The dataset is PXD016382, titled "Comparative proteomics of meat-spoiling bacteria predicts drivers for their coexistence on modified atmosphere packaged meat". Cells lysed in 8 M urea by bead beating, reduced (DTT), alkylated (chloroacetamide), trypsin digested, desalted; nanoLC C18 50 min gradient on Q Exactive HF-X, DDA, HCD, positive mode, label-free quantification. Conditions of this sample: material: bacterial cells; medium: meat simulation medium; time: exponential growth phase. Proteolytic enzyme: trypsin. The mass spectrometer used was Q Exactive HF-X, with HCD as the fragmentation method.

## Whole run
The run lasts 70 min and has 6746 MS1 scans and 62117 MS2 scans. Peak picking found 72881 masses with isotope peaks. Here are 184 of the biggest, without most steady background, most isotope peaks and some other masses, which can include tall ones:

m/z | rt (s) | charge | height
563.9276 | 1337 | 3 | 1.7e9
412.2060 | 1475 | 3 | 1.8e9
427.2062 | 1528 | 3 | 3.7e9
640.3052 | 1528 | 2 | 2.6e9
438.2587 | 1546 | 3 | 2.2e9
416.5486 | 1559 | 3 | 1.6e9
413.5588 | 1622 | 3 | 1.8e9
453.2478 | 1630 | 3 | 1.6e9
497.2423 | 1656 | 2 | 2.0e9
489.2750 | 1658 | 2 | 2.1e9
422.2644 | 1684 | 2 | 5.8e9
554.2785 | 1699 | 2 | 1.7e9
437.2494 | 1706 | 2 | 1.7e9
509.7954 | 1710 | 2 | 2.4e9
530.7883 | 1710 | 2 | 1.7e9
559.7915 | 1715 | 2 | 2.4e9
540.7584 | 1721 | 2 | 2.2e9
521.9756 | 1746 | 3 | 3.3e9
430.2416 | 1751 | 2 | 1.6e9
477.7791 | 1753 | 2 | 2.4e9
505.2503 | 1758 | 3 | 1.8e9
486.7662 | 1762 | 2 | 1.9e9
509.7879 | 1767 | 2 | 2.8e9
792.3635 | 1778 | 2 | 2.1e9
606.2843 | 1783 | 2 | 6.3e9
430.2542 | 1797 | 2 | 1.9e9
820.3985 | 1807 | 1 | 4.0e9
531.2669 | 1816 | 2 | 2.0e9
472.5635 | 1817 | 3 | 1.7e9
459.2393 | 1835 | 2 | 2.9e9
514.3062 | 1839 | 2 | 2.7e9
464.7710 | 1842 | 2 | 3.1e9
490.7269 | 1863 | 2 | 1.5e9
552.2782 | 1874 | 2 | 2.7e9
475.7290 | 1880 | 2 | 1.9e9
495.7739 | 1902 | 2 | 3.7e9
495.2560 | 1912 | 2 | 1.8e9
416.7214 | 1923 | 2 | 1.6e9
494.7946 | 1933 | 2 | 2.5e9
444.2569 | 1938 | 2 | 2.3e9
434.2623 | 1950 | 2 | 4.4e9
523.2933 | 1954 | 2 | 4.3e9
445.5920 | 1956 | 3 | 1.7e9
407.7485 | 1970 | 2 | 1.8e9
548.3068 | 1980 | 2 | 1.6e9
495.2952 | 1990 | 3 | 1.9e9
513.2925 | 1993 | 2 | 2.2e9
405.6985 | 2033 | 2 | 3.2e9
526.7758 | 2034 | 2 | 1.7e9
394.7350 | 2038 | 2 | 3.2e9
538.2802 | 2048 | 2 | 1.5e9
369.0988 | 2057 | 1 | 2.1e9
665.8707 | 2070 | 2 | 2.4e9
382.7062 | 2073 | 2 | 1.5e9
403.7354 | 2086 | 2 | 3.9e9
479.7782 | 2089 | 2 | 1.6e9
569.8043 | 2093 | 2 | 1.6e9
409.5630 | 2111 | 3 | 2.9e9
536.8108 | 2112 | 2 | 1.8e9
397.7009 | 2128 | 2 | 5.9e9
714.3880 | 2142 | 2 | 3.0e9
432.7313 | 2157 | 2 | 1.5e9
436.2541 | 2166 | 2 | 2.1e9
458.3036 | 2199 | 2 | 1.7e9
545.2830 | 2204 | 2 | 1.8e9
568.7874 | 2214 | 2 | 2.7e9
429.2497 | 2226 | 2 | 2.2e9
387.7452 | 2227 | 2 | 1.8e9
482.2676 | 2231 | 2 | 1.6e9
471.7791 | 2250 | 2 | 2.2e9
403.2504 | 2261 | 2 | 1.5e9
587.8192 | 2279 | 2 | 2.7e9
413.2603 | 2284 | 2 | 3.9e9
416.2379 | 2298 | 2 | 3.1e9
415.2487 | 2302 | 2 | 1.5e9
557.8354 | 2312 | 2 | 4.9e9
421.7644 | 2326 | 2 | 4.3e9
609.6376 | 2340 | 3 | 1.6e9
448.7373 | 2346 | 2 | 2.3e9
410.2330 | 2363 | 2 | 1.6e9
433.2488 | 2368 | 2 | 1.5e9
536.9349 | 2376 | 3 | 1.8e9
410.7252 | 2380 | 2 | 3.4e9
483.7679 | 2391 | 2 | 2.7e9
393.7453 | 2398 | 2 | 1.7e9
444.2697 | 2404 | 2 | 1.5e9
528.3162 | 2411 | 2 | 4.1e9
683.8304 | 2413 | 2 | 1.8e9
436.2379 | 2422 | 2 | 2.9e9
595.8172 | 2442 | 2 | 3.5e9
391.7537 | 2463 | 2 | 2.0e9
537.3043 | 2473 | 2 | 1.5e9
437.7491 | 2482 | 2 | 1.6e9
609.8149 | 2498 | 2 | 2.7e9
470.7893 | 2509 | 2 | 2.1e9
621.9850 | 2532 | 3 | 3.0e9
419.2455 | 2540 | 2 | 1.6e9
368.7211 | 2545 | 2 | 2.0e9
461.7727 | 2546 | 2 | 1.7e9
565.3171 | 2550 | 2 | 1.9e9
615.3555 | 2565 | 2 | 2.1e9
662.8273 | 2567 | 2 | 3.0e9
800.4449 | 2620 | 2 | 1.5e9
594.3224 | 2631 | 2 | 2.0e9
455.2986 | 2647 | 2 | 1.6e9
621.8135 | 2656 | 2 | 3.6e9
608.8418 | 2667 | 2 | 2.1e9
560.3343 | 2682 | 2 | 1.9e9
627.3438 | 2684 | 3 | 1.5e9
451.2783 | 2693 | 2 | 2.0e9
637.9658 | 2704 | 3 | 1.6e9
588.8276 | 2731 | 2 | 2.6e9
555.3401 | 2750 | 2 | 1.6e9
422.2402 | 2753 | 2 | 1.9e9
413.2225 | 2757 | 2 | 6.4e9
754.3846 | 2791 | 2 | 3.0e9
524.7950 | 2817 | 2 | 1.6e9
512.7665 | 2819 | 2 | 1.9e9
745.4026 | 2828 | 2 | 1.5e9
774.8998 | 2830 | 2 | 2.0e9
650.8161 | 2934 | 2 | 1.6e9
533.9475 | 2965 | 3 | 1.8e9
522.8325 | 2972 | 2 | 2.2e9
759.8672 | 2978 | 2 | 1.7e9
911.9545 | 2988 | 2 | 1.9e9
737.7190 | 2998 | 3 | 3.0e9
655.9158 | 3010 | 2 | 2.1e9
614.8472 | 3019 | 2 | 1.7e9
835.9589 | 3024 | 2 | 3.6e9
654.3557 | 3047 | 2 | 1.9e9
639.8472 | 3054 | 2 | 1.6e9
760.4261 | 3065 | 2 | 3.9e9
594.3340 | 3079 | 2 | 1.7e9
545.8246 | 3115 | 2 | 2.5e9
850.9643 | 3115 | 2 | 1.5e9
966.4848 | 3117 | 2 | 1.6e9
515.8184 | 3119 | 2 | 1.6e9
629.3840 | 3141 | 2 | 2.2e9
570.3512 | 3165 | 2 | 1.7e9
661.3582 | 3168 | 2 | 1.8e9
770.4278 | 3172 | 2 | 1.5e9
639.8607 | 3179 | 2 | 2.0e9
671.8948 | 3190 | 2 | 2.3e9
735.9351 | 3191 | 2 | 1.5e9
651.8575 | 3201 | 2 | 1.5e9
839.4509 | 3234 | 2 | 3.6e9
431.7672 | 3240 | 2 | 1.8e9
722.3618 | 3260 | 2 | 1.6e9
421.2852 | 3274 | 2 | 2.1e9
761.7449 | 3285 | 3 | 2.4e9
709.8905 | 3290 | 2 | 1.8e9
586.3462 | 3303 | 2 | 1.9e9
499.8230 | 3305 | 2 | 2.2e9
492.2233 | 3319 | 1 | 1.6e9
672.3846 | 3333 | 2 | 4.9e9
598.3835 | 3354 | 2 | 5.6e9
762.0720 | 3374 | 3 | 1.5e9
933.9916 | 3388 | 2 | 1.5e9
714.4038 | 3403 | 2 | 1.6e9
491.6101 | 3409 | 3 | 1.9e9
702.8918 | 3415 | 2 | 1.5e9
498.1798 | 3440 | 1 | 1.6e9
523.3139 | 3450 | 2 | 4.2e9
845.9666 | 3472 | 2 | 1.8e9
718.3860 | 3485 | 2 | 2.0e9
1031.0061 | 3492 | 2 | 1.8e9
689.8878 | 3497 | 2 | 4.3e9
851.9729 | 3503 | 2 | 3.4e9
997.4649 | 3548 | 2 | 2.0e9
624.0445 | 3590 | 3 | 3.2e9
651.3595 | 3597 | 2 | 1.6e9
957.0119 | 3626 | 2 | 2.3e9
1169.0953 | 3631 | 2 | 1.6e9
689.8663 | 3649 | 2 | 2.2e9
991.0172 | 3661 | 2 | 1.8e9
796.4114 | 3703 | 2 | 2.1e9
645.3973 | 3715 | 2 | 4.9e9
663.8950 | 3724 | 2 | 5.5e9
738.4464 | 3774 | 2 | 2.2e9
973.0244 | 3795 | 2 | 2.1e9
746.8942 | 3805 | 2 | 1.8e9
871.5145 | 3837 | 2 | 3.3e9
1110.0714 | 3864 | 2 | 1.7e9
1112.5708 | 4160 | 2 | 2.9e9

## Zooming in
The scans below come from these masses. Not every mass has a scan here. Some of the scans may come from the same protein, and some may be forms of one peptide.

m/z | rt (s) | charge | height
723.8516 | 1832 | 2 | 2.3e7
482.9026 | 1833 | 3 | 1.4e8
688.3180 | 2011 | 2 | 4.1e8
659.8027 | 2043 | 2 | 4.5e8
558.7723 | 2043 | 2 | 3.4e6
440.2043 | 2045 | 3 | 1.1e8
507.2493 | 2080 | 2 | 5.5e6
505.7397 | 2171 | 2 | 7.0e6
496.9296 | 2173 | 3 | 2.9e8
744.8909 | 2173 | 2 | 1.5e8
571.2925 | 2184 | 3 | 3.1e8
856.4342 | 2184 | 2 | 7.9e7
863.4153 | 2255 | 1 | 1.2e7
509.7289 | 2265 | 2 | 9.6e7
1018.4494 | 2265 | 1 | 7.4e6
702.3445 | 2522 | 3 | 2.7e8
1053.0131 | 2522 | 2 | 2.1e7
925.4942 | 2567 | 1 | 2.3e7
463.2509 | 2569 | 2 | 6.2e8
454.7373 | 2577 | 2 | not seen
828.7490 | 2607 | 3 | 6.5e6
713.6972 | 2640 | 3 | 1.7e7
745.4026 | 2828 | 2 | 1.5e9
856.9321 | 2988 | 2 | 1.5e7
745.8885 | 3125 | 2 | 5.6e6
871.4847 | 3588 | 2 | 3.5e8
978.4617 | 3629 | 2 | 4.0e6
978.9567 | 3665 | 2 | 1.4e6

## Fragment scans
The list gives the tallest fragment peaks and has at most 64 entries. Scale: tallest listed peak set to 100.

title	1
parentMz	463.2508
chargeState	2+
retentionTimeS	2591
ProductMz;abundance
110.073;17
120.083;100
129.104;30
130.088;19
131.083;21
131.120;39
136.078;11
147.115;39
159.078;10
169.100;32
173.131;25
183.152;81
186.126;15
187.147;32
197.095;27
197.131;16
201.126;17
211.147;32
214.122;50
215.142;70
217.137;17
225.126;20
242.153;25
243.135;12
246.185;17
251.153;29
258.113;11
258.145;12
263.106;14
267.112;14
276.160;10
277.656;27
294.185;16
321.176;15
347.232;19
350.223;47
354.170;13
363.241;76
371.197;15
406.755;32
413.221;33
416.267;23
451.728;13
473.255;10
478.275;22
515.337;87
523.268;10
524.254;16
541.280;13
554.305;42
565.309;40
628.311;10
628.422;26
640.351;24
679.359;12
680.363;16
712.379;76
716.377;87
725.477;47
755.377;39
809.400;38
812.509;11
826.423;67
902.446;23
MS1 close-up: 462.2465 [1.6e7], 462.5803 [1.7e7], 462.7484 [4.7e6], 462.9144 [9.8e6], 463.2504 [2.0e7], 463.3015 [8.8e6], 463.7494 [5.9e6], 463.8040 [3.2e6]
Peak assignments: 120.083 (imm(F)), 129.104 (y1-H2O), 130.088 (y1-NH3), 147.115 (y1), 186.126 (a2), 197.095 (b2-NH3), 214.122 (b2), 246.185 (y2), 347.232 (y3), 478.275 (y4), 565.309 (y5), 712.379 (y6), 809.400 (y7-NH3), 826.423 (y7)
Best hit: VNFSMTVK
Estimated confidence: almost certain, 99%
Other candidates: none close
Further peaks fit a co-eluting peptide: LQELFDVQHEK [z=3] - 242.153 (b2), 276.160 (y2), 371.197 (b3), 413.221 (y3), 541.280 (y4), 640.351 (y5), 755.377 (y6), 902.446 (y7)

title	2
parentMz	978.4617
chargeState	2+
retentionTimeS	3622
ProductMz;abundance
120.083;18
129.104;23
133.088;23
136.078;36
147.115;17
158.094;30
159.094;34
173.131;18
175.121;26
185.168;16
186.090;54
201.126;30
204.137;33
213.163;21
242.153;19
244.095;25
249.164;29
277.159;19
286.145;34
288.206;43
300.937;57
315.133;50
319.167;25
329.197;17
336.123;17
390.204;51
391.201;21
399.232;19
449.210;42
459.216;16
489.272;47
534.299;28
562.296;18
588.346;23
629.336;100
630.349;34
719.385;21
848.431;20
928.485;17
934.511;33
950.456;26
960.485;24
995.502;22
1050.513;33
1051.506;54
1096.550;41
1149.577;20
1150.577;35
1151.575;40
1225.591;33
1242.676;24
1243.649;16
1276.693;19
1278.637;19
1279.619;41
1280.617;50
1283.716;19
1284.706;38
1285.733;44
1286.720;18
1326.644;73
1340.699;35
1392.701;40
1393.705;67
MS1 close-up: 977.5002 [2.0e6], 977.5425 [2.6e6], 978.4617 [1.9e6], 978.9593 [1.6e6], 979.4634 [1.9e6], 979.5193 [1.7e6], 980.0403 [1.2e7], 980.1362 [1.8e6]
Peak assignments: 120.083 (imm(F)), 129.104 (y1-H2O), 147.115 (y1), 158.094 (a2), 159.094 (imm(W)), 186.090 (b2), 204.137 (y2), 244.095 (internal-ADG), 286.145 (internal-VAD), 319.167 (y3), 390.204 (y4), 489.272 (y5), 588.346 (y6), 719.385 (y7), 848.431 (y8), 995.502 (y9), 1096.550 (y10), 1225.591 (y11), 1326.644 (y12)
Best hit: NASNGWTETFEMVVADGK
Estimated confidence: almost certain, 99%
Other candidates: none close

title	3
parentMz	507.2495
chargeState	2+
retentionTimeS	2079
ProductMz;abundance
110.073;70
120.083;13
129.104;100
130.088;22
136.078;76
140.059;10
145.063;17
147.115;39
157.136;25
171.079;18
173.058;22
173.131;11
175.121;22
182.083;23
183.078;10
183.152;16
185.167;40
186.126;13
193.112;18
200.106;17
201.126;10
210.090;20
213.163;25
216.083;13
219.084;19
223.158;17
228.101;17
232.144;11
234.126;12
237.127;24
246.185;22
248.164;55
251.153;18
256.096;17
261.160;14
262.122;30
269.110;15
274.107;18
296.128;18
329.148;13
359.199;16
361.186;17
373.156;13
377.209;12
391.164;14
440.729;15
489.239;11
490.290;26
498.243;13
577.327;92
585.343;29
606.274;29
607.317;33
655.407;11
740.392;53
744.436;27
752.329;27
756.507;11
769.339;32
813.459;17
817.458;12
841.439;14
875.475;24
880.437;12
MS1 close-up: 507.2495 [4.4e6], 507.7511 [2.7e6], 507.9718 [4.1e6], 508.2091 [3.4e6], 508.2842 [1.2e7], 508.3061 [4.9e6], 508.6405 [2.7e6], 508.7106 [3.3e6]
Peak assignments: 129.104 (y1-H2O), 130.088 (y1-NH3), 136.078 (imm(Y)), 145.063 (a2), 147.115 (y1), 173.058 (b2), 248.164 (y2), 256.096 (b3-H2O), 274.107 (b3), 359.199 (y3-H2O), 377.209 (y3), 440.729 (y8-H2O++), 490.290 (y4), 498.243 (p-H2O++), 577.327 (y5), 740.392 (y6), 841.439 (y7)
Best hit: DGTYSLETK
Estimated confidence: almost certain, 99%
Other candidates: none close

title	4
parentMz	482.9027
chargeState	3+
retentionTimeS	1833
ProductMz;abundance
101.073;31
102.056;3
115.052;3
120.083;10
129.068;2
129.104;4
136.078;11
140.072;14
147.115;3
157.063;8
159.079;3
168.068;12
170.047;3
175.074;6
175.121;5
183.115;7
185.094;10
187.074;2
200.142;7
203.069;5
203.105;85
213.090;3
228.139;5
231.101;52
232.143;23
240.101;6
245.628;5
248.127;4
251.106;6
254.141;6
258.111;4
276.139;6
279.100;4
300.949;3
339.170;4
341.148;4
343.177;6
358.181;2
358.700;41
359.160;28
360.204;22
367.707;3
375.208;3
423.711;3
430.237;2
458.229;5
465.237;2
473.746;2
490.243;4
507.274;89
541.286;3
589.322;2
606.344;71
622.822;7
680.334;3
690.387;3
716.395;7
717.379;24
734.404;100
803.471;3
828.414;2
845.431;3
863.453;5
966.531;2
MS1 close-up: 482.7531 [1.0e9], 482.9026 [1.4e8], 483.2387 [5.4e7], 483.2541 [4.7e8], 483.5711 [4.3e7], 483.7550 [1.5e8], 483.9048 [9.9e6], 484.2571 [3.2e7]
Peak assignments: 129.104 (y1-H2O), 136.078 (imm(Y)), 147.115 (y1), 175.074 (a2), 203.069 (b2), 430.237 (y4-NH3), 541.286 (y9++), 622.822 (y10++), 680.334 (y11++), 690.387 (y6), 803.471 (y7), 966.531 (y8)
Best hit: SDYDYLDKDGKK
Estimated confidence: highly likely, 90%
Other candidates: none close
Further peaks fit a co-eluting peptide: TEQVFQGR [z=2] - 175.121 (y1), 231.101 (b2), 232.143 (y2), 359.160 (b3), 360.204 (y3), 458.229 (b4), 507.274 (y4), 606.344 (y5), 734.404 (y6), 863.453 (y7)

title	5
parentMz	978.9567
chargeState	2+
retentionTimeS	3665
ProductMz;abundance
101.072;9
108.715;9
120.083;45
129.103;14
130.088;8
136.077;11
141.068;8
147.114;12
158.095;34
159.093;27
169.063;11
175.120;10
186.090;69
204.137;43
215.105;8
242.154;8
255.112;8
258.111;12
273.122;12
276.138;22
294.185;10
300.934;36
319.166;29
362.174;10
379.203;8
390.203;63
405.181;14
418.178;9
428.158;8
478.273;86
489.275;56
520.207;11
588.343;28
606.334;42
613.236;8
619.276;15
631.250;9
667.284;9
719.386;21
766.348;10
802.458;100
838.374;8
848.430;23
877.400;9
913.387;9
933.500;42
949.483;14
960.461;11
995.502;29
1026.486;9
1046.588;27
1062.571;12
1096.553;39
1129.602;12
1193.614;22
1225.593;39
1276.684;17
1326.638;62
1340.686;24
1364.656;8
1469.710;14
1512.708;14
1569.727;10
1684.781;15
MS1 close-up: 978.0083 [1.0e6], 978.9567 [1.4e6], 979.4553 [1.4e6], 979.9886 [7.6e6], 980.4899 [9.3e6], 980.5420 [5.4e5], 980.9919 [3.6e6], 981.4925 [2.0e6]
Against scan 2, this peptide measures about 0.99 Da heavier. Recurring here: scan 2's y5, y6, y7, y8, y9, y10, y11 and y12.
Peak assignments: 120.083 (imm(F)), 129.103 (y1-H2O), 130.088 (y1-NH3), 147.114 (y1), 158.095 (a2), 159.093 (imm(W)), 169.063 (b2-NH3), 186.090 (b2), 204.137 (y2), 255.112 (b3-H2O), 273.122 (b3), 319.166 (y3), 390.203 (y4), 489.275 (y5), 588.343 (y6), 613.236 (b6-H2O), 631.250 (b6), 719.386 (y7), 848.430 (y8), 877.400 (y16-H2O++), 995.502 (y9), 1096.553 (y10), 1225.593 (y11), 1326.638 (y12), 1512.708 (y13), 1569.727 (y14), 1684.781 (y15)
Best hit: NASN[Deamidated]GWTETFEMVVADGK
Estimated confidence: more likely than not, 75%
Other candidates: NASNGWTETFEMVVADGK with an M+1 precursor (less likely, 15%)
The 1 Da shift has two readings: isotope or deamidation.

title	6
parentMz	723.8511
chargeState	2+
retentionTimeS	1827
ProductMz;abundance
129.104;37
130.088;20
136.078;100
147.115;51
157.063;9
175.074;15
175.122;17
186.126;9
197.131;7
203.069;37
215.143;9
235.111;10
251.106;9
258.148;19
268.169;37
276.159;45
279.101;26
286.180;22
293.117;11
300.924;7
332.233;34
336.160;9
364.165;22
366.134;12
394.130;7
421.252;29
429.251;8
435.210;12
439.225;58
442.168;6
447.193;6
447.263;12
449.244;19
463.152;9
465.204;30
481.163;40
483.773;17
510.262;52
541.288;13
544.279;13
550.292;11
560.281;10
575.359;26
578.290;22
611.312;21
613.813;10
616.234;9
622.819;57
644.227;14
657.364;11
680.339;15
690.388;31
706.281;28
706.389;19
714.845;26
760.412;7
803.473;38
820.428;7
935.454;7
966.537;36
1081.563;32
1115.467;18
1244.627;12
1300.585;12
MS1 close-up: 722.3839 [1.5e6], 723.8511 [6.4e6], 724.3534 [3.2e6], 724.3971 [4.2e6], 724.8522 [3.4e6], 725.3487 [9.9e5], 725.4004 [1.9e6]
Same neutral mass as scan 4, at another charge and at about the same time. Shared peaks include that scan's b2, y1, y6, y7, y8, y9++, y10++ and y11++.
Peak assignments: 129.104 (y1-H2O), 130.088 (y1-NH3), 136.078 (imm(Y)), 147.115 (y1), 175.074 (a2), 186.126 (internal-GK), 203.069 (b2), 251.106 (internal-DY-CO), 279.101 (internal-DY), 332.233 (y3), 366.134 (b3), 394.130 (internal-DYD), 429.251 (y4-H2O), 442.168 (internal-YDY), 447.263 (y4), 463.152 (b4-H2O), 481.163 (b4), 483.773 (y8++), 541.288 (y9++), 575.359 (y5), 613.813 (y10-H2O++), 616.234 (a5), 622.819 (y10++), 644.227 (b5), 680.339 (y11++), 690.388 (y6), 714.845 (p-H2O++), 803.473 (y7), 966.537 (y8), 1081.563 (y9), 1115.467 (b9), 1244.627 (y10), 1300.585 (b11)
Best hit: SDYDYLDKDGKK
Estimated confidence: almost certain, 99%
Other candidates: none close

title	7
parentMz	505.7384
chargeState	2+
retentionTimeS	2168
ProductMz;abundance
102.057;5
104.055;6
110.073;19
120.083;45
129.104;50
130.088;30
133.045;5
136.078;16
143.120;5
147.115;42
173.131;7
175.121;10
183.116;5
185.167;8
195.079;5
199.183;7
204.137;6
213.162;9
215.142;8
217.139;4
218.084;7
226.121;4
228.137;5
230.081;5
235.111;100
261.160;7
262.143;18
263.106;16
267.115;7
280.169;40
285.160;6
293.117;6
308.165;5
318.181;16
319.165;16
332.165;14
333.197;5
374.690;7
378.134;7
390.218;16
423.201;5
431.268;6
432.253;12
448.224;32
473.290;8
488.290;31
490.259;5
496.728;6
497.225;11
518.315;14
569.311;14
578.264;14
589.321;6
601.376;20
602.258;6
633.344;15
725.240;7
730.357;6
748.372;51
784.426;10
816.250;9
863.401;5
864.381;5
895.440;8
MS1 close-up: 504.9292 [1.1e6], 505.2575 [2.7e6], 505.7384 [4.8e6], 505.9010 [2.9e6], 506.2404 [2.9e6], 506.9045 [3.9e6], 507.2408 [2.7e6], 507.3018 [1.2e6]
Peak assignments: 120.083 (imm(F)), 129.104 (y1-H2O), 130.088 (y1-NH3), 147.115 (y1), 235.111 (a2), 263.106 (b2), 333.197 (y2), 374.690 (y6++), 378.134 (b3), 390.218 (y3), 448.224 (y7++), 496.728 (p-H2O++), 497.225 (p-NH3++), 518.315 (y4), 633.344 (y5), 730.357 (y6-H2O), 748.372 (y6), 895.440 (y7)
Best hit: N[Deamidated]FDDKGWK
Estimated confidence: almost certain, 99%
Other candidates: none close

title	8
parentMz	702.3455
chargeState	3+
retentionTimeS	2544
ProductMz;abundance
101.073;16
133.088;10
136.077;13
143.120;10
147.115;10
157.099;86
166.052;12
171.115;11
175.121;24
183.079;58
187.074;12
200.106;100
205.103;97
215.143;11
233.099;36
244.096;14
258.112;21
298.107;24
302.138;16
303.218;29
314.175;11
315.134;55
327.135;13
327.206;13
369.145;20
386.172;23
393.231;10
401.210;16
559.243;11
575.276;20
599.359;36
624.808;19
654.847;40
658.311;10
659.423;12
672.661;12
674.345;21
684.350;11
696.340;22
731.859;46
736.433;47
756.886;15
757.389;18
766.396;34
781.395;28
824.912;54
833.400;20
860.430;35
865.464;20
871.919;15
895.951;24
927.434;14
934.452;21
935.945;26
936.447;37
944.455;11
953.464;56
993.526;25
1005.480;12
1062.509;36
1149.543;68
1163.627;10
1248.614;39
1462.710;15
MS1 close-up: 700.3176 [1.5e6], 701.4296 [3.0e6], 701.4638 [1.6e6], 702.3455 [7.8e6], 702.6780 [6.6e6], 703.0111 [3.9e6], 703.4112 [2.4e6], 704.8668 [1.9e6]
Peak assignments: 101.073 (imm(Q)), 175.121 (y1), 183.079 (b2-NH3), 187.074 (internal-DA), 200.106 (b2), 244.096 (internal-QD), 258.112 (internal-DAA), 298.107 (b3-NH3), 302.138 (internal-SVD), 314.175 (internal-VDV), 315.134 (b3), 369.145 (b4-NH3), 386.172 (b4), 393.231 (y3), 401.210 (internal-SVDV), 575.276 (y11++), 624.808 (y12++), 674.345 (y13++), 696.340 (y6), 731.859 (y14++), 781.395 (y15++), 824.912 (y16++), 833.400 (y7), 860.430 (y17++), 895.951 (y18++), 934.452 (y8), 944.455 (y19-H2O++), 953.464 (y19++), 1005.480 (y9), 1062.509 (y10), 1149.543 (y11), 1248.614 (y12), 1462.710 (y14)
Best hit: AQDAASVDVVSGATHSSEAFR
Estimated confidence: almost certain, 99%
Other candidates: none close
Further peaks fit a co-eluting peptide: TMENDGYEAVQVGYQDKR [z=3] - 233.099 (b2), 303.218 (y2), 766.396 (y6), 865.464 (y7), 993.526 (y8), 1163.627 (y10)

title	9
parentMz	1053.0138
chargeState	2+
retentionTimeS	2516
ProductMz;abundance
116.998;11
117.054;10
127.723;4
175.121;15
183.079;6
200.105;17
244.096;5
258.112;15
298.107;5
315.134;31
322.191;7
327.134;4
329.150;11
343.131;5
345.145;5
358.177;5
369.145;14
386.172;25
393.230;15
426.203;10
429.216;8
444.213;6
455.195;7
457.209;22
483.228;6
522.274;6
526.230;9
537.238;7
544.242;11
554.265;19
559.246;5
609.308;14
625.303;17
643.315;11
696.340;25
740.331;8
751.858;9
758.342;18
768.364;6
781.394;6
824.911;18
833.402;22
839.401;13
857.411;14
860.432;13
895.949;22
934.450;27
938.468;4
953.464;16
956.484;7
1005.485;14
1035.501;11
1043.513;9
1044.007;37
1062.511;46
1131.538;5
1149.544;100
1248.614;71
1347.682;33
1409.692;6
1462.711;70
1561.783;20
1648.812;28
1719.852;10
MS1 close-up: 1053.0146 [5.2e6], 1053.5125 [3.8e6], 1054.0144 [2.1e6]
Same neutral mass as scan 8, in a different charge state and at about the same time. The peaks in common include scan 8's y11, y12, y14, y15++, y16++, y17++, y18++ and y19++.
Peak assignments: 175.121 (y1), 183.079 (b2-NH3), 200.105 (b2), 244.096 (internal-QD), 258.112 (internal-DAA), 298.107 (b3-NH3), 315.134 (b3), 322.191 (y2), 345.145 (internal-DAAS), 358.177 (a4), 369.145 (b4-NH3), 386.172 (b4), 393.230 (y3), 429.216 (a5), 457.209 (b5), 522.274 (y4), 526.230 (b6-H2O), 544.242 (b6), 609.308 (y5), 625.303 (b7-H2O), 643.315 (b7), 696.340 (y6), 740.331 (b8-H2O), 758.342 (b8), 781.394 (y15++), 824.911 (y16++), 833.402 (y7), 839.401 (b9-H2O), 857.411 (b9), 860.432 (y17++), 895.949 (y18++), 934.450 (y8), 938.468 (b10-H2O), 953.464 (y19++), 956.484 (b10), 1005.485 (y9), 1043.513 (b11), 1044.007 (p-H2O++), 1062.511 (y10), 1131.538 (y11-H2O), 1149.544 (y11), 1248.614 (y12), 1347.682 (y13), 1409.692 (b15), 1462.711 (y14), 1561.783 (y15), 1648.812 (y16), 1719.852 (y17)
Best hit: AQDAASVDVVSGATHSSEAFR
Estimated confidence: almost certain, 99%
Other candidates: none close

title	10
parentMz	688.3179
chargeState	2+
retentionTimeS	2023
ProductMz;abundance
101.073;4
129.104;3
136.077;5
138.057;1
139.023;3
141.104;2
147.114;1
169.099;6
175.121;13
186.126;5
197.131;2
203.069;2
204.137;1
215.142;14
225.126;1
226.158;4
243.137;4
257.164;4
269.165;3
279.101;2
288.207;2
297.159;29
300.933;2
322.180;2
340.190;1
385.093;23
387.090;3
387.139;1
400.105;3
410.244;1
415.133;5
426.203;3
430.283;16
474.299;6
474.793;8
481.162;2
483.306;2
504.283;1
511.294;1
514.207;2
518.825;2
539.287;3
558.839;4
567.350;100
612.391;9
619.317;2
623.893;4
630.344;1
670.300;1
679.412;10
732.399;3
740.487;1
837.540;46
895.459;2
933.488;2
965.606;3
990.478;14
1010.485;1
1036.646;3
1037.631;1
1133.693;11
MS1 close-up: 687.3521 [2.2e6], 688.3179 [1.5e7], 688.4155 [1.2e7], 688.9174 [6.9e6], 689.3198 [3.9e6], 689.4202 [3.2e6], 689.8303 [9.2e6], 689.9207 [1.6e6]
Peak assignments: 129.104 (y1-H2O), 136.077 (imm(Y)), 147.114 (y1), 186.126 (y2-H2O), 203.069 (b2), 204.137 (y2), 481.162 (b4), 504.283 (y4), 619.317 (y5), 732.399 (y6), 895.459 (y7), 1010.485 (y8)
Best hit: SDYDYLDK[Carbamidomethyl]DGK
Estimated confidence: less likely, 35%
Other candidates: SDYDYLDKD[Carbamidomethyl]GK (less likely, 5%)
Localization is not certain.

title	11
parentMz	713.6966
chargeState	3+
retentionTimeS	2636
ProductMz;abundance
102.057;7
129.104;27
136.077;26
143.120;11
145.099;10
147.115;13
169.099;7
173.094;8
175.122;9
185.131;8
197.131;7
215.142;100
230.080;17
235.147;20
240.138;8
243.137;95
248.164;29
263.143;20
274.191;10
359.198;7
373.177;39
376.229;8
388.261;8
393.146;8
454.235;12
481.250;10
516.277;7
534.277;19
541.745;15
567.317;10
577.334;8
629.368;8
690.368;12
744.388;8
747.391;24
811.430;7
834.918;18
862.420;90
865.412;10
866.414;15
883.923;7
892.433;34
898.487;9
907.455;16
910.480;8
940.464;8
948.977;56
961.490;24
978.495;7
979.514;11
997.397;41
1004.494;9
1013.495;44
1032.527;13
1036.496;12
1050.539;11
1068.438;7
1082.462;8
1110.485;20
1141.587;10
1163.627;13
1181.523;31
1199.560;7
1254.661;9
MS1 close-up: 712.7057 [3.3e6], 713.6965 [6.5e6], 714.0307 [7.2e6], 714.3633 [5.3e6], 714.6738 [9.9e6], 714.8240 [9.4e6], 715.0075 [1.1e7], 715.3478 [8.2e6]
Peak assignments: 102.057 (imm(E)), 129.104 (y1-H2O), 136.077 (imm(Y)), 147.115 (y1), 215.142 (a2), 243.137 (b2), 248.164 (y2), 359.198 (y3-H2O), 834.918 (y15++), 883.923 (y16-NH3++), 892.433 (y16++), 940.464 (y17-NH3++), 948.977 (y17++), 1004.494 (y18-H2O++), 1013.495 (y9), 1141.587 (y10)
Best hit: IEIDNNADLKDGTYSLETK
Estimated confidence: highly likely, 90%
Other candidates: none close
Further peaks fit a co-eluting peptide: VDSENHEDAIAVNGGVMEVR [z=3] - 175.122 (y1), 274.191 (y2), 534.277 (y4), 690.368 (y6), 747.391 (y7), 997.397 (b9), 1110.485 (b10), 1181.523 (b11)

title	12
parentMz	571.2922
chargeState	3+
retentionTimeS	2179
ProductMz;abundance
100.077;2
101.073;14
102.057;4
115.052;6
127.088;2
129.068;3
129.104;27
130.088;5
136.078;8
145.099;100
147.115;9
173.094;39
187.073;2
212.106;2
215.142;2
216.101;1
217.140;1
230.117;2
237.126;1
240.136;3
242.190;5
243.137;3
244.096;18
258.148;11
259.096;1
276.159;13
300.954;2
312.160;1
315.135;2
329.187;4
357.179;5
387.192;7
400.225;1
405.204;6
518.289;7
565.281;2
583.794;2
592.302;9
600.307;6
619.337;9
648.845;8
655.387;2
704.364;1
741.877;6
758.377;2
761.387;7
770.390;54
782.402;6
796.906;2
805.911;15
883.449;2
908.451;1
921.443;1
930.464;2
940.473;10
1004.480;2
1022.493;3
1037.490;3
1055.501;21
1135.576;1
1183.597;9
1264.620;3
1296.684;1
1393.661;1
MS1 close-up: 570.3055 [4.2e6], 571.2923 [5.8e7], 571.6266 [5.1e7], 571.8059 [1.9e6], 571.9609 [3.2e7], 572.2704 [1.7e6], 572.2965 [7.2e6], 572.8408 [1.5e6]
Peak assignments: 101.073 (internal-AG-CO), 102.057 (imm(E)), 115.052 (internal-GG), 129.068 (internal-AG), 129.104 (y1-H2O), 130.088 (y1-NH3), 136.078 (imm(Y)), 145.099 (a2), 147.115 (y1), 173.094 (b2), 187.073 (internal-GE), 212.106 (b3-H2O), 215.142 (internal-TL), 230.117 (b3), 242.190 (internal-LK), 243.137 (internal-EL), 244.096 (internal-GGE), 258.148 (y2-H2O), 259.096 (internal-EE), 276.159 (y2), 315.135 (internal-AGGE), 329.187 (b7++), 357.179 (internal-GGEL), 387.192 (y3-H2O), 405.204 (y3), 518.289 (y4), 583.794 (y10-NH3++), 592.302 (y10++), 619.337 (y5), 648.845 (y11++), 704.364 (y12-H2O++), 741.877 (y13++), 761.387 (y14-H2O++), 770.390 (y14++), 782.402 (y6), 796.906 (y15-H2O++), 805.911 (y15++), 883.449 (y7), 930.464 (b10), 940.473 (y8), 1037.490 (y9-H2O), 1055.501 (y9), 1183.597 (y10), 1296.684 (y11)
Best hit: TAGGELKDGTYTLEEK
Estimated confidence: almost certain, 99%
Other candidates: none close

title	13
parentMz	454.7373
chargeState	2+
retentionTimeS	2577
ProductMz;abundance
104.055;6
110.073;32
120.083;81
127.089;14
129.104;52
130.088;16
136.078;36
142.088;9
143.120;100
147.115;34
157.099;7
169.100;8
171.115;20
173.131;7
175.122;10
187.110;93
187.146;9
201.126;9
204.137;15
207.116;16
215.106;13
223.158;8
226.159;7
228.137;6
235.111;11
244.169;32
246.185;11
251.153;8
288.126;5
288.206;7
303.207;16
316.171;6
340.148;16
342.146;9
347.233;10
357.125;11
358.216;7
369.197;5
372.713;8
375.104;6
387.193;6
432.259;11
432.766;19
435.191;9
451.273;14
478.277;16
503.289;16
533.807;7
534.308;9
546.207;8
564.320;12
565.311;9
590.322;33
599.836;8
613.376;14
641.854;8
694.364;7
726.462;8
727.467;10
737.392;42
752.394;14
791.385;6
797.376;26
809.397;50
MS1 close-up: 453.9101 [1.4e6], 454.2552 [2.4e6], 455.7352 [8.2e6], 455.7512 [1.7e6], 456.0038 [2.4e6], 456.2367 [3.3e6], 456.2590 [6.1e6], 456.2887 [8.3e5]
Compared with scan 1, the neutral mass is about 17.03 Da lighter. The peaks in common include that scan's y1, y2, y3, y4 and y5. Shifted by that mass: that scan's y7 to 809.397.
Peak assignments: 104.055 (imm(M)), 120.083 (imm(F)), 129.104 (y1-H2O), 130.088 (y1-NH3), 147.115 (y1), 169.100 (a2), 246.185 (y2), 316.171 (a3), 347.233 (y3), 478.277 (y4), 565.311 (y5), 694.364 (y6-H2O), 791.385 (y7-H2O), 809.397 (y7)
Best hit: VN[Ammonia-loss]FSMTVK
Estimated confidence: more likely than not, 75%
Other candidates: none close

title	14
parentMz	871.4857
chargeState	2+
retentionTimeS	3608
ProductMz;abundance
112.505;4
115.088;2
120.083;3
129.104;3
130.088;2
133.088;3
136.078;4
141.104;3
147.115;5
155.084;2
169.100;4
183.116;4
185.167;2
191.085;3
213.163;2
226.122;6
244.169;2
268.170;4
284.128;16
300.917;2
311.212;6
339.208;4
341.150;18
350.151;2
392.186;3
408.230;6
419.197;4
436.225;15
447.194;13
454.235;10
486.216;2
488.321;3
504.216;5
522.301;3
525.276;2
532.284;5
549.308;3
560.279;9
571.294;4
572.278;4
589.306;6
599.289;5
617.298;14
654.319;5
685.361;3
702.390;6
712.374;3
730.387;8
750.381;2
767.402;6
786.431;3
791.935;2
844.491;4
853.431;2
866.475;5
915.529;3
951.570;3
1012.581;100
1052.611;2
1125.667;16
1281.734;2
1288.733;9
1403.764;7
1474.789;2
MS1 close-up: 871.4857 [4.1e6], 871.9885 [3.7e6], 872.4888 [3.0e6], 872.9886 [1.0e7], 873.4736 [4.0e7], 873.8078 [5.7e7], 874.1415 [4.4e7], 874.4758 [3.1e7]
Peak assignments: 129.104 (y1-H2O), 130.088 (y1-NH3), 136.078 (imm(Y)), 141.104 (internal-PA-CO), 147.115 (y1), 155.084 (internal-GP), 169.100 (internal-PA), 185.167 (internal-LV-CO), 213.163 (internal-LV), 226.122 (internal-GPA), 268.170 (b3), 284.128 (internal-PAD), 311.212 (a4), 339.208 (b4), 341.150 (internal-GPAD), 392.186 (internal-DYI), 436.225 (b5-H2O), 447.194 (internal-PADY), 454.235 (b5), 525.276 (internal-PALNE), 560.279 (internal-PADYI), 589.306 (a6), 599.289 (b6-H2O), 617.298 (b6), 654.319 (internal-PALNEE), 702.390 (y12++), 712.374 (b7-H2O), 730.387 (b7), 786.431 (y14++), 844.491 (y7), 915.529 (y8), 1012.581 (y9), 1125.667 (y10), 1288.733 (y11), 1403.764 (y12), 1474.789 (y13)
Best hit: IGPADYIPALNEELVK
Estimated confidence: almost certain, 99%
Other candidates: none close

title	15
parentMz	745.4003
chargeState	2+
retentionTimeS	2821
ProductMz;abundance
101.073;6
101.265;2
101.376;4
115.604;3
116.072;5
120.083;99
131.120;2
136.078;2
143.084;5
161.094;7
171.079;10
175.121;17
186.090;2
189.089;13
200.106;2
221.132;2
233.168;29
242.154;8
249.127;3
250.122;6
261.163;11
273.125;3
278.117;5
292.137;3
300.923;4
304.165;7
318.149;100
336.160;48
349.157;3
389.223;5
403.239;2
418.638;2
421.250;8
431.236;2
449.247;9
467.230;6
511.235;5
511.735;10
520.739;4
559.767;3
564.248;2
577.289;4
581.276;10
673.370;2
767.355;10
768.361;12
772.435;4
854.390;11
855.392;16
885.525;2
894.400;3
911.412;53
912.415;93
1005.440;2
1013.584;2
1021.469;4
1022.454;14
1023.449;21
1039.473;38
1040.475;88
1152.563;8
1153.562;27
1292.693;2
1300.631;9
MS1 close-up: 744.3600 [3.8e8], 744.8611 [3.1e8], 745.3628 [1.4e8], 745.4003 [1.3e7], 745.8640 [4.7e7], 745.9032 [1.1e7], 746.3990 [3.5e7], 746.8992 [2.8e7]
Peak assignments: 101.073 (imm(Q)), 136.078 (imm(Y)), 250.122 (a2), 278.117 (b2), 349.157 (b3), 403.239 (y4), 673.370 (y7), 772.435 (y8), 885.525 (y9), 1013.584 (y10)
Best hit: NYAQQLVQAAQAGK
Estimated confidence: highly likely, 90%
Other candidates: none close
Further peaks fit a co-eluting peptide: STFIQGSWNYER [z=2] - 175.121 (y1), 189.089 (b2), 304.165 (y2), 336.160 (b3), 449.247 (b4), 467.230 (y3), 581.276 (y4), 767.355 (y5), 854.390 (y6), 911.412 (y7), 1039.473 (y8)

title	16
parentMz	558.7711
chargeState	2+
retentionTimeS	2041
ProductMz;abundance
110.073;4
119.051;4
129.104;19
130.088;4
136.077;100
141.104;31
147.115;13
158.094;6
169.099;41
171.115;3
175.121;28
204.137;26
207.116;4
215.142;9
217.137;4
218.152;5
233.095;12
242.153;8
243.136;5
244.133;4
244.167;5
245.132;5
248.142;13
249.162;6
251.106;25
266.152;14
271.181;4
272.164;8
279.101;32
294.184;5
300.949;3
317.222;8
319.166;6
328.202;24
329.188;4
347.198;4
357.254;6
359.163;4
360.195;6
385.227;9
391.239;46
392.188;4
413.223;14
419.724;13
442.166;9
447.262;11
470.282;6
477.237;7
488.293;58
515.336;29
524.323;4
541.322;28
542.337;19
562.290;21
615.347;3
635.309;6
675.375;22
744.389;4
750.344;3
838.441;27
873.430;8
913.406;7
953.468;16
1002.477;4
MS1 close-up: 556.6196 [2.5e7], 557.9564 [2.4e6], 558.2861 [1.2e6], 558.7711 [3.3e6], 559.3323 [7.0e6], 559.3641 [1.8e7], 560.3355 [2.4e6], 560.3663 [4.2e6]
Peak assignments: 129.104 (y1-H2O), 130.088 (y1-NH3), 136.077 (imm(Y)), 147.115 (y1), 204.137 (y2), 251.106 (a2), 279.101 (b2), 319.166 (y3), 329.188 (y6-H2O++), 359.163 (internal-DKD), 392.188 (internal-DYL), 419.724 (y7++), 442.166 (b3), 447.262 (y4), 477.237 (y8++), 562.290 (y5), 675.375 (y6), 838.441 (y7), 913.406 (b7), 953.468 (y8)
Best hit: YDYLDKDGK
Estimated confidence: almost certain, 99%
Other candidates: none close

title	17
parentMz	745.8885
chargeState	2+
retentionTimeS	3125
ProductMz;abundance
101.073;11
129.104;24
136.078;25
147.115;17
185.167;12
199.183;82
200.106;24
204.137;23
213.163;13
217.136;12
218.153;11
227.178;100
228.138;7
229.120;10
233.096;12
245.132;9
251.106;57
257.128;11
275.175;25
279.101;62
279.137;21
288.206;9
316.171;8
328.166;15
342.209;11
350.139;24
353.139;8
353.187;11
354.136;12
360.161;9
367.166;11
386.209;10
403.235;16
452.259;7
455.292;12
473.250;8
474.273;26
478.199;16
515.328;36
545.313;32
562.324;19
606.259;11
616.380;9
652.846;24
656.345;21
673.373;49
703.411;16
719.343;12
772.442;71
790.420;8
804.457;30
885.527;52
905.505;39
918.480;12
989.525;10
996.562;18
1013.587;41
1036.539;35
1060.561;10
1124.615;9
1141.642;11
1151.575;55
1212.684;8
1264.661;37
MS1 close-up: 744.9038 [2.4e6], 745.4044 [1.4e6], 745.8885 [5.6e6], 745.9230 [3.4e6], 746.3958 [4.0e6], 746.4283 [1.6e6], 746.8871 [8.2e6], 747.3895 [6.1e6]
Relative to scan 15, the neutral mass is about 0.98 Da heavier. Recurring here: scan 15's y4, y7, y8, y9 and y10. Moved by the same mass: scan 15's b2 to 279.101, b3 to 350.139.
Peak assignments: 101.073 (imm(Q)), 129.104 (y1-H2O), 136.078 (imm(Y)), 147.115 (y1), 185.167 (internal-LV-CO), 200.106 (internal-AQ), 204.137 (y2), 213.163 (internal-LV), 228.138 (internal-VQ), 251.106 (a2), 257.128 (internal-QQ), 275.175 (y3), 279.101 (b2), 328.166 (internal-AQQ), 350.139 (b3), 386.209 (y4-NH3), 403.235 (y4), 474.273 (y5), 478.199 (b4), 545.313 (y6), 606.259 (b5), 656.345 (y7-NH3), 673.373 (y7), 719.343 (b6), 772.442 (y8), 885.527 (y9), 996.562 (y10-NH3), 1013.587 (y10), 1124.615 (y11-NH3), 1141.642 (y11), 1212.684 (y12)
Best hit: N[Deamidated]YAQQLVQAAQAGK
Estimated confidence: highly likely, 90%
Other candidates: none close

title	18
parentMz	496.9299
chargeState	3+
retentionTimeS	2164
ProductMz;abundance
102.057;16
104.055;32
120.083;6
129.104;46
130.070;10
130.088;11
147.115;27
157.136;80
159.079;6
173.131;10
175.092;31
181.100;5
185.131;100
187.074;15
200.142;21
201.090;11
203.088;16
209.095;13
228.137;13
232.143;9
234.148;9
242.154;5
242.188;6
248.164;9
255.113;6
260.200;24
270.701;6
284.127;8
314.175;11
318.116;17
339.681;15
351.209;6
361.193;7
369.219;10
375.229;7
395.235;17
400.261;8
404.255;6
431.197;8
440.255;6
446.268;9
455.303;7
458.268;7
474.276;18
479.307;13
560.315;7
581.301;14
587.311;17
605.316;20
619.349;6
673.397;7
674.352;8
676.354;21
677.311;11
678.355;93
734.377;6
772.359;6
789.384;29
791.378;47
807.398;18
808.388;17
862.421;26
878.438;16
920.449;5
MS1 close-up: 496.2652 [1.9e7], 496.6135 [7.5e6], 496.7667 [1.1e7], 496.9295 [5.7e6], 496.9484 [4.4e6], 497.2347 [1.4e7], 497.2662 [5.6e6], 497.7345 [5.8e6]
Peak assignments: 102.057 (imm(E)), 129.104 (y1-H2O), 130.088 (y1-NH3), 147.115 (y1), 242.188 (y2-H2O), 260.200 (y2), 375.229 (y3), 440.255 (b4-H2O), 446.268 (y4), 458.268 (b4), 560.315 (y5), 587.311 (b5), 674.352 (y6), 772.359 (y7-NH3), 789.384 (y7)
Best hit: TDKIEIDNNADLK
Estimated confidence: highly likely, 90%
Other candidates: none close
Further peaks fit a co-eluting peptide: LAEPGEFTK [z=2] - 185.131 (b2), 248.164 (y2), 314.175 (b3), 395.235 (y3), 581.301 (y5), 678.355 (y6), 807.398 (y7), 878.438 (y8)

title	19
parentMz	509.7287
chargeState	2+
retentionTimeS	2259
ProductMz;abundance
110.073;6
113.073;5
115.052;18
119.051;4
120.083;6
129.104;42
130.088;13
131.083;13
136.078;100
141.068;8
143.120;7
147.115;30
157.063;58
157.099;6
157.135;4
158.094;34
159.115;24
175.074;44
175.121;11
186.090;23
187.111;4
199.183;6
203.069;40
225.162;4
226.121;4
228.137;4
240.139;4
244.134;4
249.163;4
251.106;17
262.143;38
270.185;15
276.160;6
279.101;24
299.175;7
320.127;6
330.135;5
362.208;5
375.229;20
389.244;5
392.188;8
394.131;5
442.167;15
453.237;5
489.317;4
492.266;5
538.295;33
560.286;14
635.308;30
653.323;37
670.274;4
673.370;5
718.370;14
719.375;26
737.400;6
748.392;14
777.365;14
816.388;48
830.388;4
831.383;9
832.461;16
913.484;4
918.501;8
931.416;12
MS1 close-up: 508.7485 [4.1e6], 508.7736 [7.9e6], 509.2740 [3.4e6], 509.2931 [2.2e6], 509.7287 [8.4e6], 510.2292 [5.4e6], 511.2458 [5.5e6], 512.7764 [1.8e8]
Against scan 4, the neutral mass is about 428.24 Da lighter. Shared peaks include that scan's b2 and y1. Shifted by that mass: scan 4's y6 to 262.143 (y2 here), y7 to 375.229 (y3 here), y8 to 538.295 (y4 here).
Peak assignments: 129.104 (y1-H2O), 130.088 (y1-NH3), 136.078 (imm(Y)), 147.115 (y1), 175.074 (a2), 203.069 (b2), 244.134 (y2-H2O), 251.106 (internal-DY-CO), 262.143 (y2), 279.101 (internal-DY), 375.229 (y3), 392.188 (internal-DYL), 394.131 (internal-DYD), 442.167 (internal-YDY), 538.295 (y4), 635.308 (y5-H2O), 653.323 (y5), 816.388 (y6), 931.416 (y7)
Best hit: SDYDYLDK
Estimated confidence: almost certain, 99%
Other candidates: none close

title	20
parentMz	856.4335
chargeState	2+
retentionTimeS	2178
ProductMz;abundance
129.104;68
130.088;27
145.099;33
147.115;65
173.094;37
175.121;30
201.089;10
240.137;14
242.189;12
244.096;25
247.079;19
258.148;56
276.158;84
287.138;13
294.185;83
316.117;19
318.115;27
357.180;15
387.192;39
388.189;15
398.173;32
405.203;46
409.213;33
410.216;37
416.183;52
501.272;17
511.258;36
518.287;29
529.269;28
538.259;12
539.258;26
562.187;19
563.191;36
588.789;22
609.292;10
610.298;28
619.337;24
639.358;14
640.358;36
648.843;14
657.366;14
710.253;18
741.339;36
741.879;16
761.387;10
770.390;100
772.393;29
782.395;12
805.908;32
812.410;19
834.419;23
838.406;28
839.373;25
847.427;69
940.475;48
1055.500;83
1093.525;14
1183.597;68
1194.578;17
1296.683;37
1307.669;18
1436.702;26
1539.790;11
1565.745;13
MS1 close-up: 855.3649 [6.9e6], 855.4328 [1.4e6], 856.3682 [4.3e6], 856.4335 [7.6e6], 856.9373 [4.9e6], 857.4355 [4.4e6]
The same neutral mass as scan 12, at another charge and at about the same time. The peaks in common include scan 12's y8, y9, y10, y11, y11++, y13++, y14++ and y15++.
Peak assignments: 129.104 (y1-H2O), 130.088 (y1-NH3), 145.099 (a2), 147.115 (y1), 173.094 (b2), 242.189 (internal-LK), 244.096 (internal-GGE), 258.148 (y2-H2O), 276.158 (y2), 287.138 (b4), 357.180 (internal-GGEL), 387.192 (y3-H2O), 388.189 (a5), 398.173 (b5-H2O), 405.203 (y3), 416.183 (b5), 501.272 (a6), 511.258 (b6-H2O), 518.287 (y4), 529.269 (b6), 538.259 (b11-H2O++), 588.789 (b12-H2O++), 619.337 (y5), 639.358 (b7-H2O), 648.843 (y11++), 657.366 (b7), 741.879 (y13++), 761.387 (y14-H2O++), 770.390 (y14++), 772.393 (b8), 782.395 (y6), 805.908 (y15++), 847.427 (p-H2O++), 940.475 (y8), 1055.500 (y9), 1093.525 (b11), 1183.597 (y10), 1194.578 (b12), 1296.683 (y11), 1307.669 (b13), 1436.702 (b14), 1565.745 (b15)
Best hit: TAGGELKDGTYTLEEK
Estimated confidence: almost certain, 99%
Other candidates: none close

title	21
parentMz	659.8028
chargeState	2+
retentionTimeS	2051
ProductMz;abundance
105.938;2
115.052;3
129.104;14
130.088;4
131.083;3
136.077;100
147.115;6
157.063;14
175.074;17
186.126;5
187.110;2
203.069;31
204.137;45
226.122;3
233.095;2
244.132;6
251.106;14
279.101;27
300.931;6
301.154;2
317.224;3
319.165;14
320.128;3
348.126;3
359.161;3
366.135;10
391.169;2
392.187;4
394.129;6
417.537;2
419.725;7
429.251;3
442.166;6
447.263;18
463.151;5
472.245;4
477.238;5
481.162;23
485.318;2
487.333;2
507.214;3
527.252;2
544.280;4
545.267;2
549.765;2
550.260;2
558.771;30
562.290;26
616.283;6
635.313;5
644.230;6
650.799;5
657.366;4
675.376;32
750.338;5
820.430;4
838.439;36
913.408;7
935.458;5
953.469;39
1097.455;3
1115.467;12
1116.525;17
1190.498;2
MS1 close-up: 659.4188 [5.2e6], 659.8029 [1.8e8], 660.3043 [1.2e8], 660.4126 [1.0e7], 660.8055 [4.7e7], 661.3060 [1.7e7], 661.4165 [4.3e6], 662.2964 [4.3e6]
Against scan 4, the neutral mass is about 128.10 Da lighter. Shared peaks include that scan's b2 and y1. Moved by the same mass, divided by the ion's charge: scan 4's y6 to 562.290 (y5 here), y7 to 675.376 (y6 here), y8 to 838.439 (y7 here), y9++ to 477.238 (y8++ here), y10++ to 558.771 (y9++ here).
Peak assignments: 129.104 (y1-H2O), 130.088 (y1-NH3), 136.077 (imm(Y)), 147.115 (y1), 175.074 (a2), 186.126 (y2-H2O), 187.110 (y2-NH3), 203.069 (b2), 204.137 (y2), 244.132 (internal-DK), 251.106 (internal-DY-CO), 279.101 (internal-DY), 301.154 (y3-H2O), 319.165 (y3), 348.126 (b3-H2O), 359.161 (internal-DKD), 366.135 (b3), 392.187 (internal-DYL), 394.129 (internal-DYD), 419.725 (y7++), 429.251 (y4-H2O), 442.166 (internal-YDY), 447.263 (y4), 463.151 (b4-H2O), 472.245 (internal-LDKD), 477.238 (y8++), 481.162 (b4), 507.214 (internal-DYLD), 544.280 (y5-H2O), 545.267 (y5-NH3), 549.765 (y9-H2O++), 550.260 (y9-NH3++), 558.771 (y9++), 562.290 (y5), 616.283 (y10++), 644.230 (b5), 650.799 (p-H2O++), 657.366 (y6-H2O), 675.376 (y6), 820.430 (y7-H2O), 838.439 (y7), 935.458 (y8-H2O), 953.469 (y8), 1097.455 (b9-H2O), 1115.467 (b9), 1116.525 (y9)
Best hit: SDYDYLDKDGK
Estimated confidence: almost certain, 99%
Other candidates: none close

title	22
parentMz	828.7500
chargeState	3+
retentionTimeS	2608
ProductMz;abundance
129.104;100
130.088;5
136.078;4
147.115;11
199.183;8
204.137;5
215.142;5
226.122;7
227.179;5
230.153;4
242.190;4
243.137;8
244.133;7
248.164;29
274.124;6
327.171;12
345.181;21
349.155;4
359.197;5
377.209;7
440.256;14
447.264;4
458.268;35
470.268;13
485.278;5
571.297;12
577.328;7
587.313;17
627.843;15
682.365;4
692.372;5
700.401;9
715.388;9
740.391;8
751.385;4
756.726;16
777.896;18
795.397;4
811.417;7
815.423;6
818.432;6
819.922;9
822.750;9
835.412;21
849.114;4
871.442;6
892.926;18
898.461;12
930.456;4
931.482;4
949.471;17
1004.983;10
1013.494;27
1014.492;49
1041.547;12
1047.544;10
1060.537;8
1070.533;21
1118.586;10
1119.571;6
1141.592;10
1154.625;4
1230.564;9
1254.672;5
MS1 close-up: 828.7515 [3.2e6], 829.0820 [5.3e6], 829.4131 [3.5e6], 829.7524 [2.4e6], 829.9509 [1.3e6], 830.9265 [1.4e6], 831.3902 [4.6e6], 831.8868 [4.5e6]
Relative to scan 11, the neutral mass is about 345.16 Da heavier. Shared peaks include scan 11's y1, y2, y9 and y10.
Peak assignments: 129.104 (y1-H2O), 130.088 (y1-NH3), 136.078 (imm(Y)), 147.115 (y1), 215.142 (internal-IE-CO), 230.153 (y2-H2O), 242.190 (internal-KI), 243.137 (internal-IE), 244.133 (internal-DK), 248.164 (y2), 327.171 (b3-H2O), 345.181 (b3), 359.197 (y3-H2O), 377.209 (y3), 440.256 (b4-H2O), 458.268 (b4), 571.297 (y10++), 577.328 (y5), 587.313 (b5), 627.843 (y11++), 700.401 (b6), 740.391 (y6), 756.726 (y20+++), 777.896 (y14++), 815.423 (b7), 822.750 (p-H2O+++), 835.412 (y15++), 892.926 (y16++), 898.461 (y8), 930.456 (b8), 949.471 (y17++), 1004.983 (y18-H2O++), 1013.494 (y9), 1070.533 (y19++), 1141.592 (y10), 1230.564 (b11), 1254.672 (y11)
Best hit: TDKIEIDN[Deamidated]NADLKDGTYSLETK
Estimated confidence: almost certain, 98%
Other candidates: none close

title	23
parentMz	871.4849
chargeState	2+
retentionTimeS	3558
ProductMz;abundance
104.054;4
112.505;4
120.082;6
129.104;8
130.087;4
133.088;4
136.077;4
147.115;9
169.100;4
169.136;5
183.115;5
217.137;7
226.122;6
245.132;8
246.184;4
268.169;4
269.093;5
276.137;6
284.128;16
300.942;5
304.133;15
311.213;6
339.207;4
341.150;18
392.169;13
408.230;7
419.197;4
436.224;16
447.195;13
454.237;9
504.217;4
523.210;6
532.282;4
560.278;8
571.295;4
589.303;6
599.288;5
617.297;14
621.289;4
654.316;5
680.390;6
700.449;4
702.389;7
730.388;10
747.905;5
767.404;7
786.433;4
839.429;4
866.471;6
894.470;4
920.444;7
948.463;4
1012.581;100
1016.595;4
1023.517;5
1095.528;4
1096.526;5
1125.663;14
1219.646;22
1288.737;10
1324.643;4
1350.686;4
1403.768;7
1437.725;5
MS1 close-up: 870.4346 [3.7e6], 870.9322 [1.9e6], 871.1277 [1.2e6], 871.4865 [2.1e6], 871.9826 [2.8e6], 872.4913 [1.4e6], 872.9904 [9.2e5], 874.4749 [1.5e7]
The same precursor as scan 14. Shared peaks include that scan's b7, y1, y9, y10, y11, y12, y12++ and y14++.
Peak assignments: 129.104 (y1-H2O), 130.087 (y1-NH3), 136.077 (imm(Y)), 147.115 (y1), 169.100 (internal-PA), 226.122 (internal-GPA), 246.184 (y2), 268.169 (b3), 284.128 (internal-PAD), 311.213 (a4), 339.207 (b4), 341.150 (internal-GPAD), 436.224 (b5-H2O), 447.195 (internal-PADY), 454.237 (b5), 560.278 (internal-PADYI), 589.303 (a6), 599.288 (b6-H2O), 617.297 (b6), 654.316 (internal-PALNEE), 702.389 (y12++), 730.388 (b7), 786.433 (y14++), 1012.581 (y9), 1125.663 (y10), 1288.737 (y11), 1403.768 (y12)
Best hit: IGPADYIPALNEELVK
Estimated confidence: almost certain, 99%
Other candidates: none close

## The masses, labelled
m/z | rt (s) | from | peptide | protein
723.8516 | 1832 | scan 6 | SDYDYLDKDGKK | FMN-binding protein (A0AAW8RBX1)
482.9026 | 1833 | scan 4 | SDYDYLDKDGKK | FMN-binding protein (A0AAW8RBX1)
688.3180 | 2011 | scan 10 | SDYDYLDK[Carbamidomethyl]DGK (only a guess) | FMN-binding protein (A0AAW8RBX1), if the peptide is right
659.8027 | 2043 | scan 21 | SDYDYLDKDGK | FMN-binding protein (A0AAW8RBX1)
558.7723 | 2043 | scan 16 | YDYLDKDGK | FMN-binding protein (A0AAW8RBX1)
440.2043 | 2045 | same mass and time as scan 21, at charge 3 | SDYDYLDKDGK | FMN-binding protein (A0AAW8RBX1)
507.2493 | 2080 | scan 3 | DGTYSLETK | FMN-binding protein (A0AAW8RBX1)
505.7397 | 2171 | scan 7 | N[Deamidated]FDDKGWK | FMN-binding protein (A0AAW8RBX1)
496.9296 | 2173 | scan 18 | TDKIEIDNNADLK | FMN-binding protein (A0AAW8RBX1)
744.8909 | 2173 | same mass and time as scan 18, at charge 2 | TDKIEIDNNADLK | FMN-binding protein (A0AAW8RBX1)
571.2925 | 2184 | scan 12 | TAGGELKDGTYTLEEK | FMN-binding protein (A0AAW8RBX1)
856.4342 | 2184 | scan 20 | TAGGELKDGTYTLEEK | FMN-binding protein (A0AAW8RBX1)
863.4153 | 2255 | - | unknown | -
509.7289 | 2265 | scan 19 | SDYDYLDK | FMN-binding protein (A0AAW8RBX1)
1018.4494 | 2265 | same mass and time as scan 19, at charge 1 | SDYDYLDK | FMN-binding protein (A0AAW8RBX1)
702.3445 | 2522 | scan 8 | AQDAASVDVVSGATHSSEAFR | FMN-binding protein (A0AAW8RBX1)
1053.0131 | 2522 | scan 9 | AQDAASVDVVSGATHSSEAFR | FMN-binding protein (A0AAW8RBX1)
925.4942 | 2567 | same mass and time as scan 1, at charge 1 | VNFSMTVK | FMN-binding protein (A0AAW8RBX1)
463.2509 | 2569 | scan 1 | VNFSMTVK | FMN-binding protein (A0AAW8RBX1)
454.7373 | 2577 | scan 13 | VN[Ammonia-loss]FSMTVK (uncertain) | FMN-binding protein (A0AAW8RBX1), if the peptide is right
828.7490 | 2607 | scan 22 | TDKIEIDN[Deamidated]NADLKDGTYSLETK | FMN-binding protein (A0AAW8RBX1)
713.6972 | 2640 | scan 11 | IEIDNNADLKDGTYSLETK | FMN-binding protein (A0AAW8RBX1)
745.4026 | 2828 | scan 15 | NYAQQLVQAAQAGK | FMN-binding protein (A0AAW8RBX1)
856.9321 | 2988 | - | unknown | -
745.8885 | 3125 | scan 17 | N[Deamidated]YAQQLVQAAQAGK | FMN-binding protein (A0AAW8RBX1)
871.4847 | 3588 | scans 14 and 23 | IGPADYIPALNEELVK | FMN-binding protein (A0AAW8RBX1)
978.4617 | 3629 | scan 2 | NASNGWTETFEMVVADGK | a variant or close relative of FMN-binding protein (A0AAW8RBX1)
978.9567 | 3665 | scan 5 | NASN[Deamidated]GWTETFEMVVADGK (uncertain) | a variant or close relative of FMN-binding protein (A0AAW8RBX1)

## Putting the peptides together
- Scans 1, 2, 3, 4, 5, 6, 7, 8, 9, 11, 12, 14, 15, 16, 17, 18, 19, 20, 21, 22 and 23: 15 peptides of FMN-binding protein (MX635_08755, A0AAW8RBX1) or of its close relatives. Scans 10 and 13 may belong here too.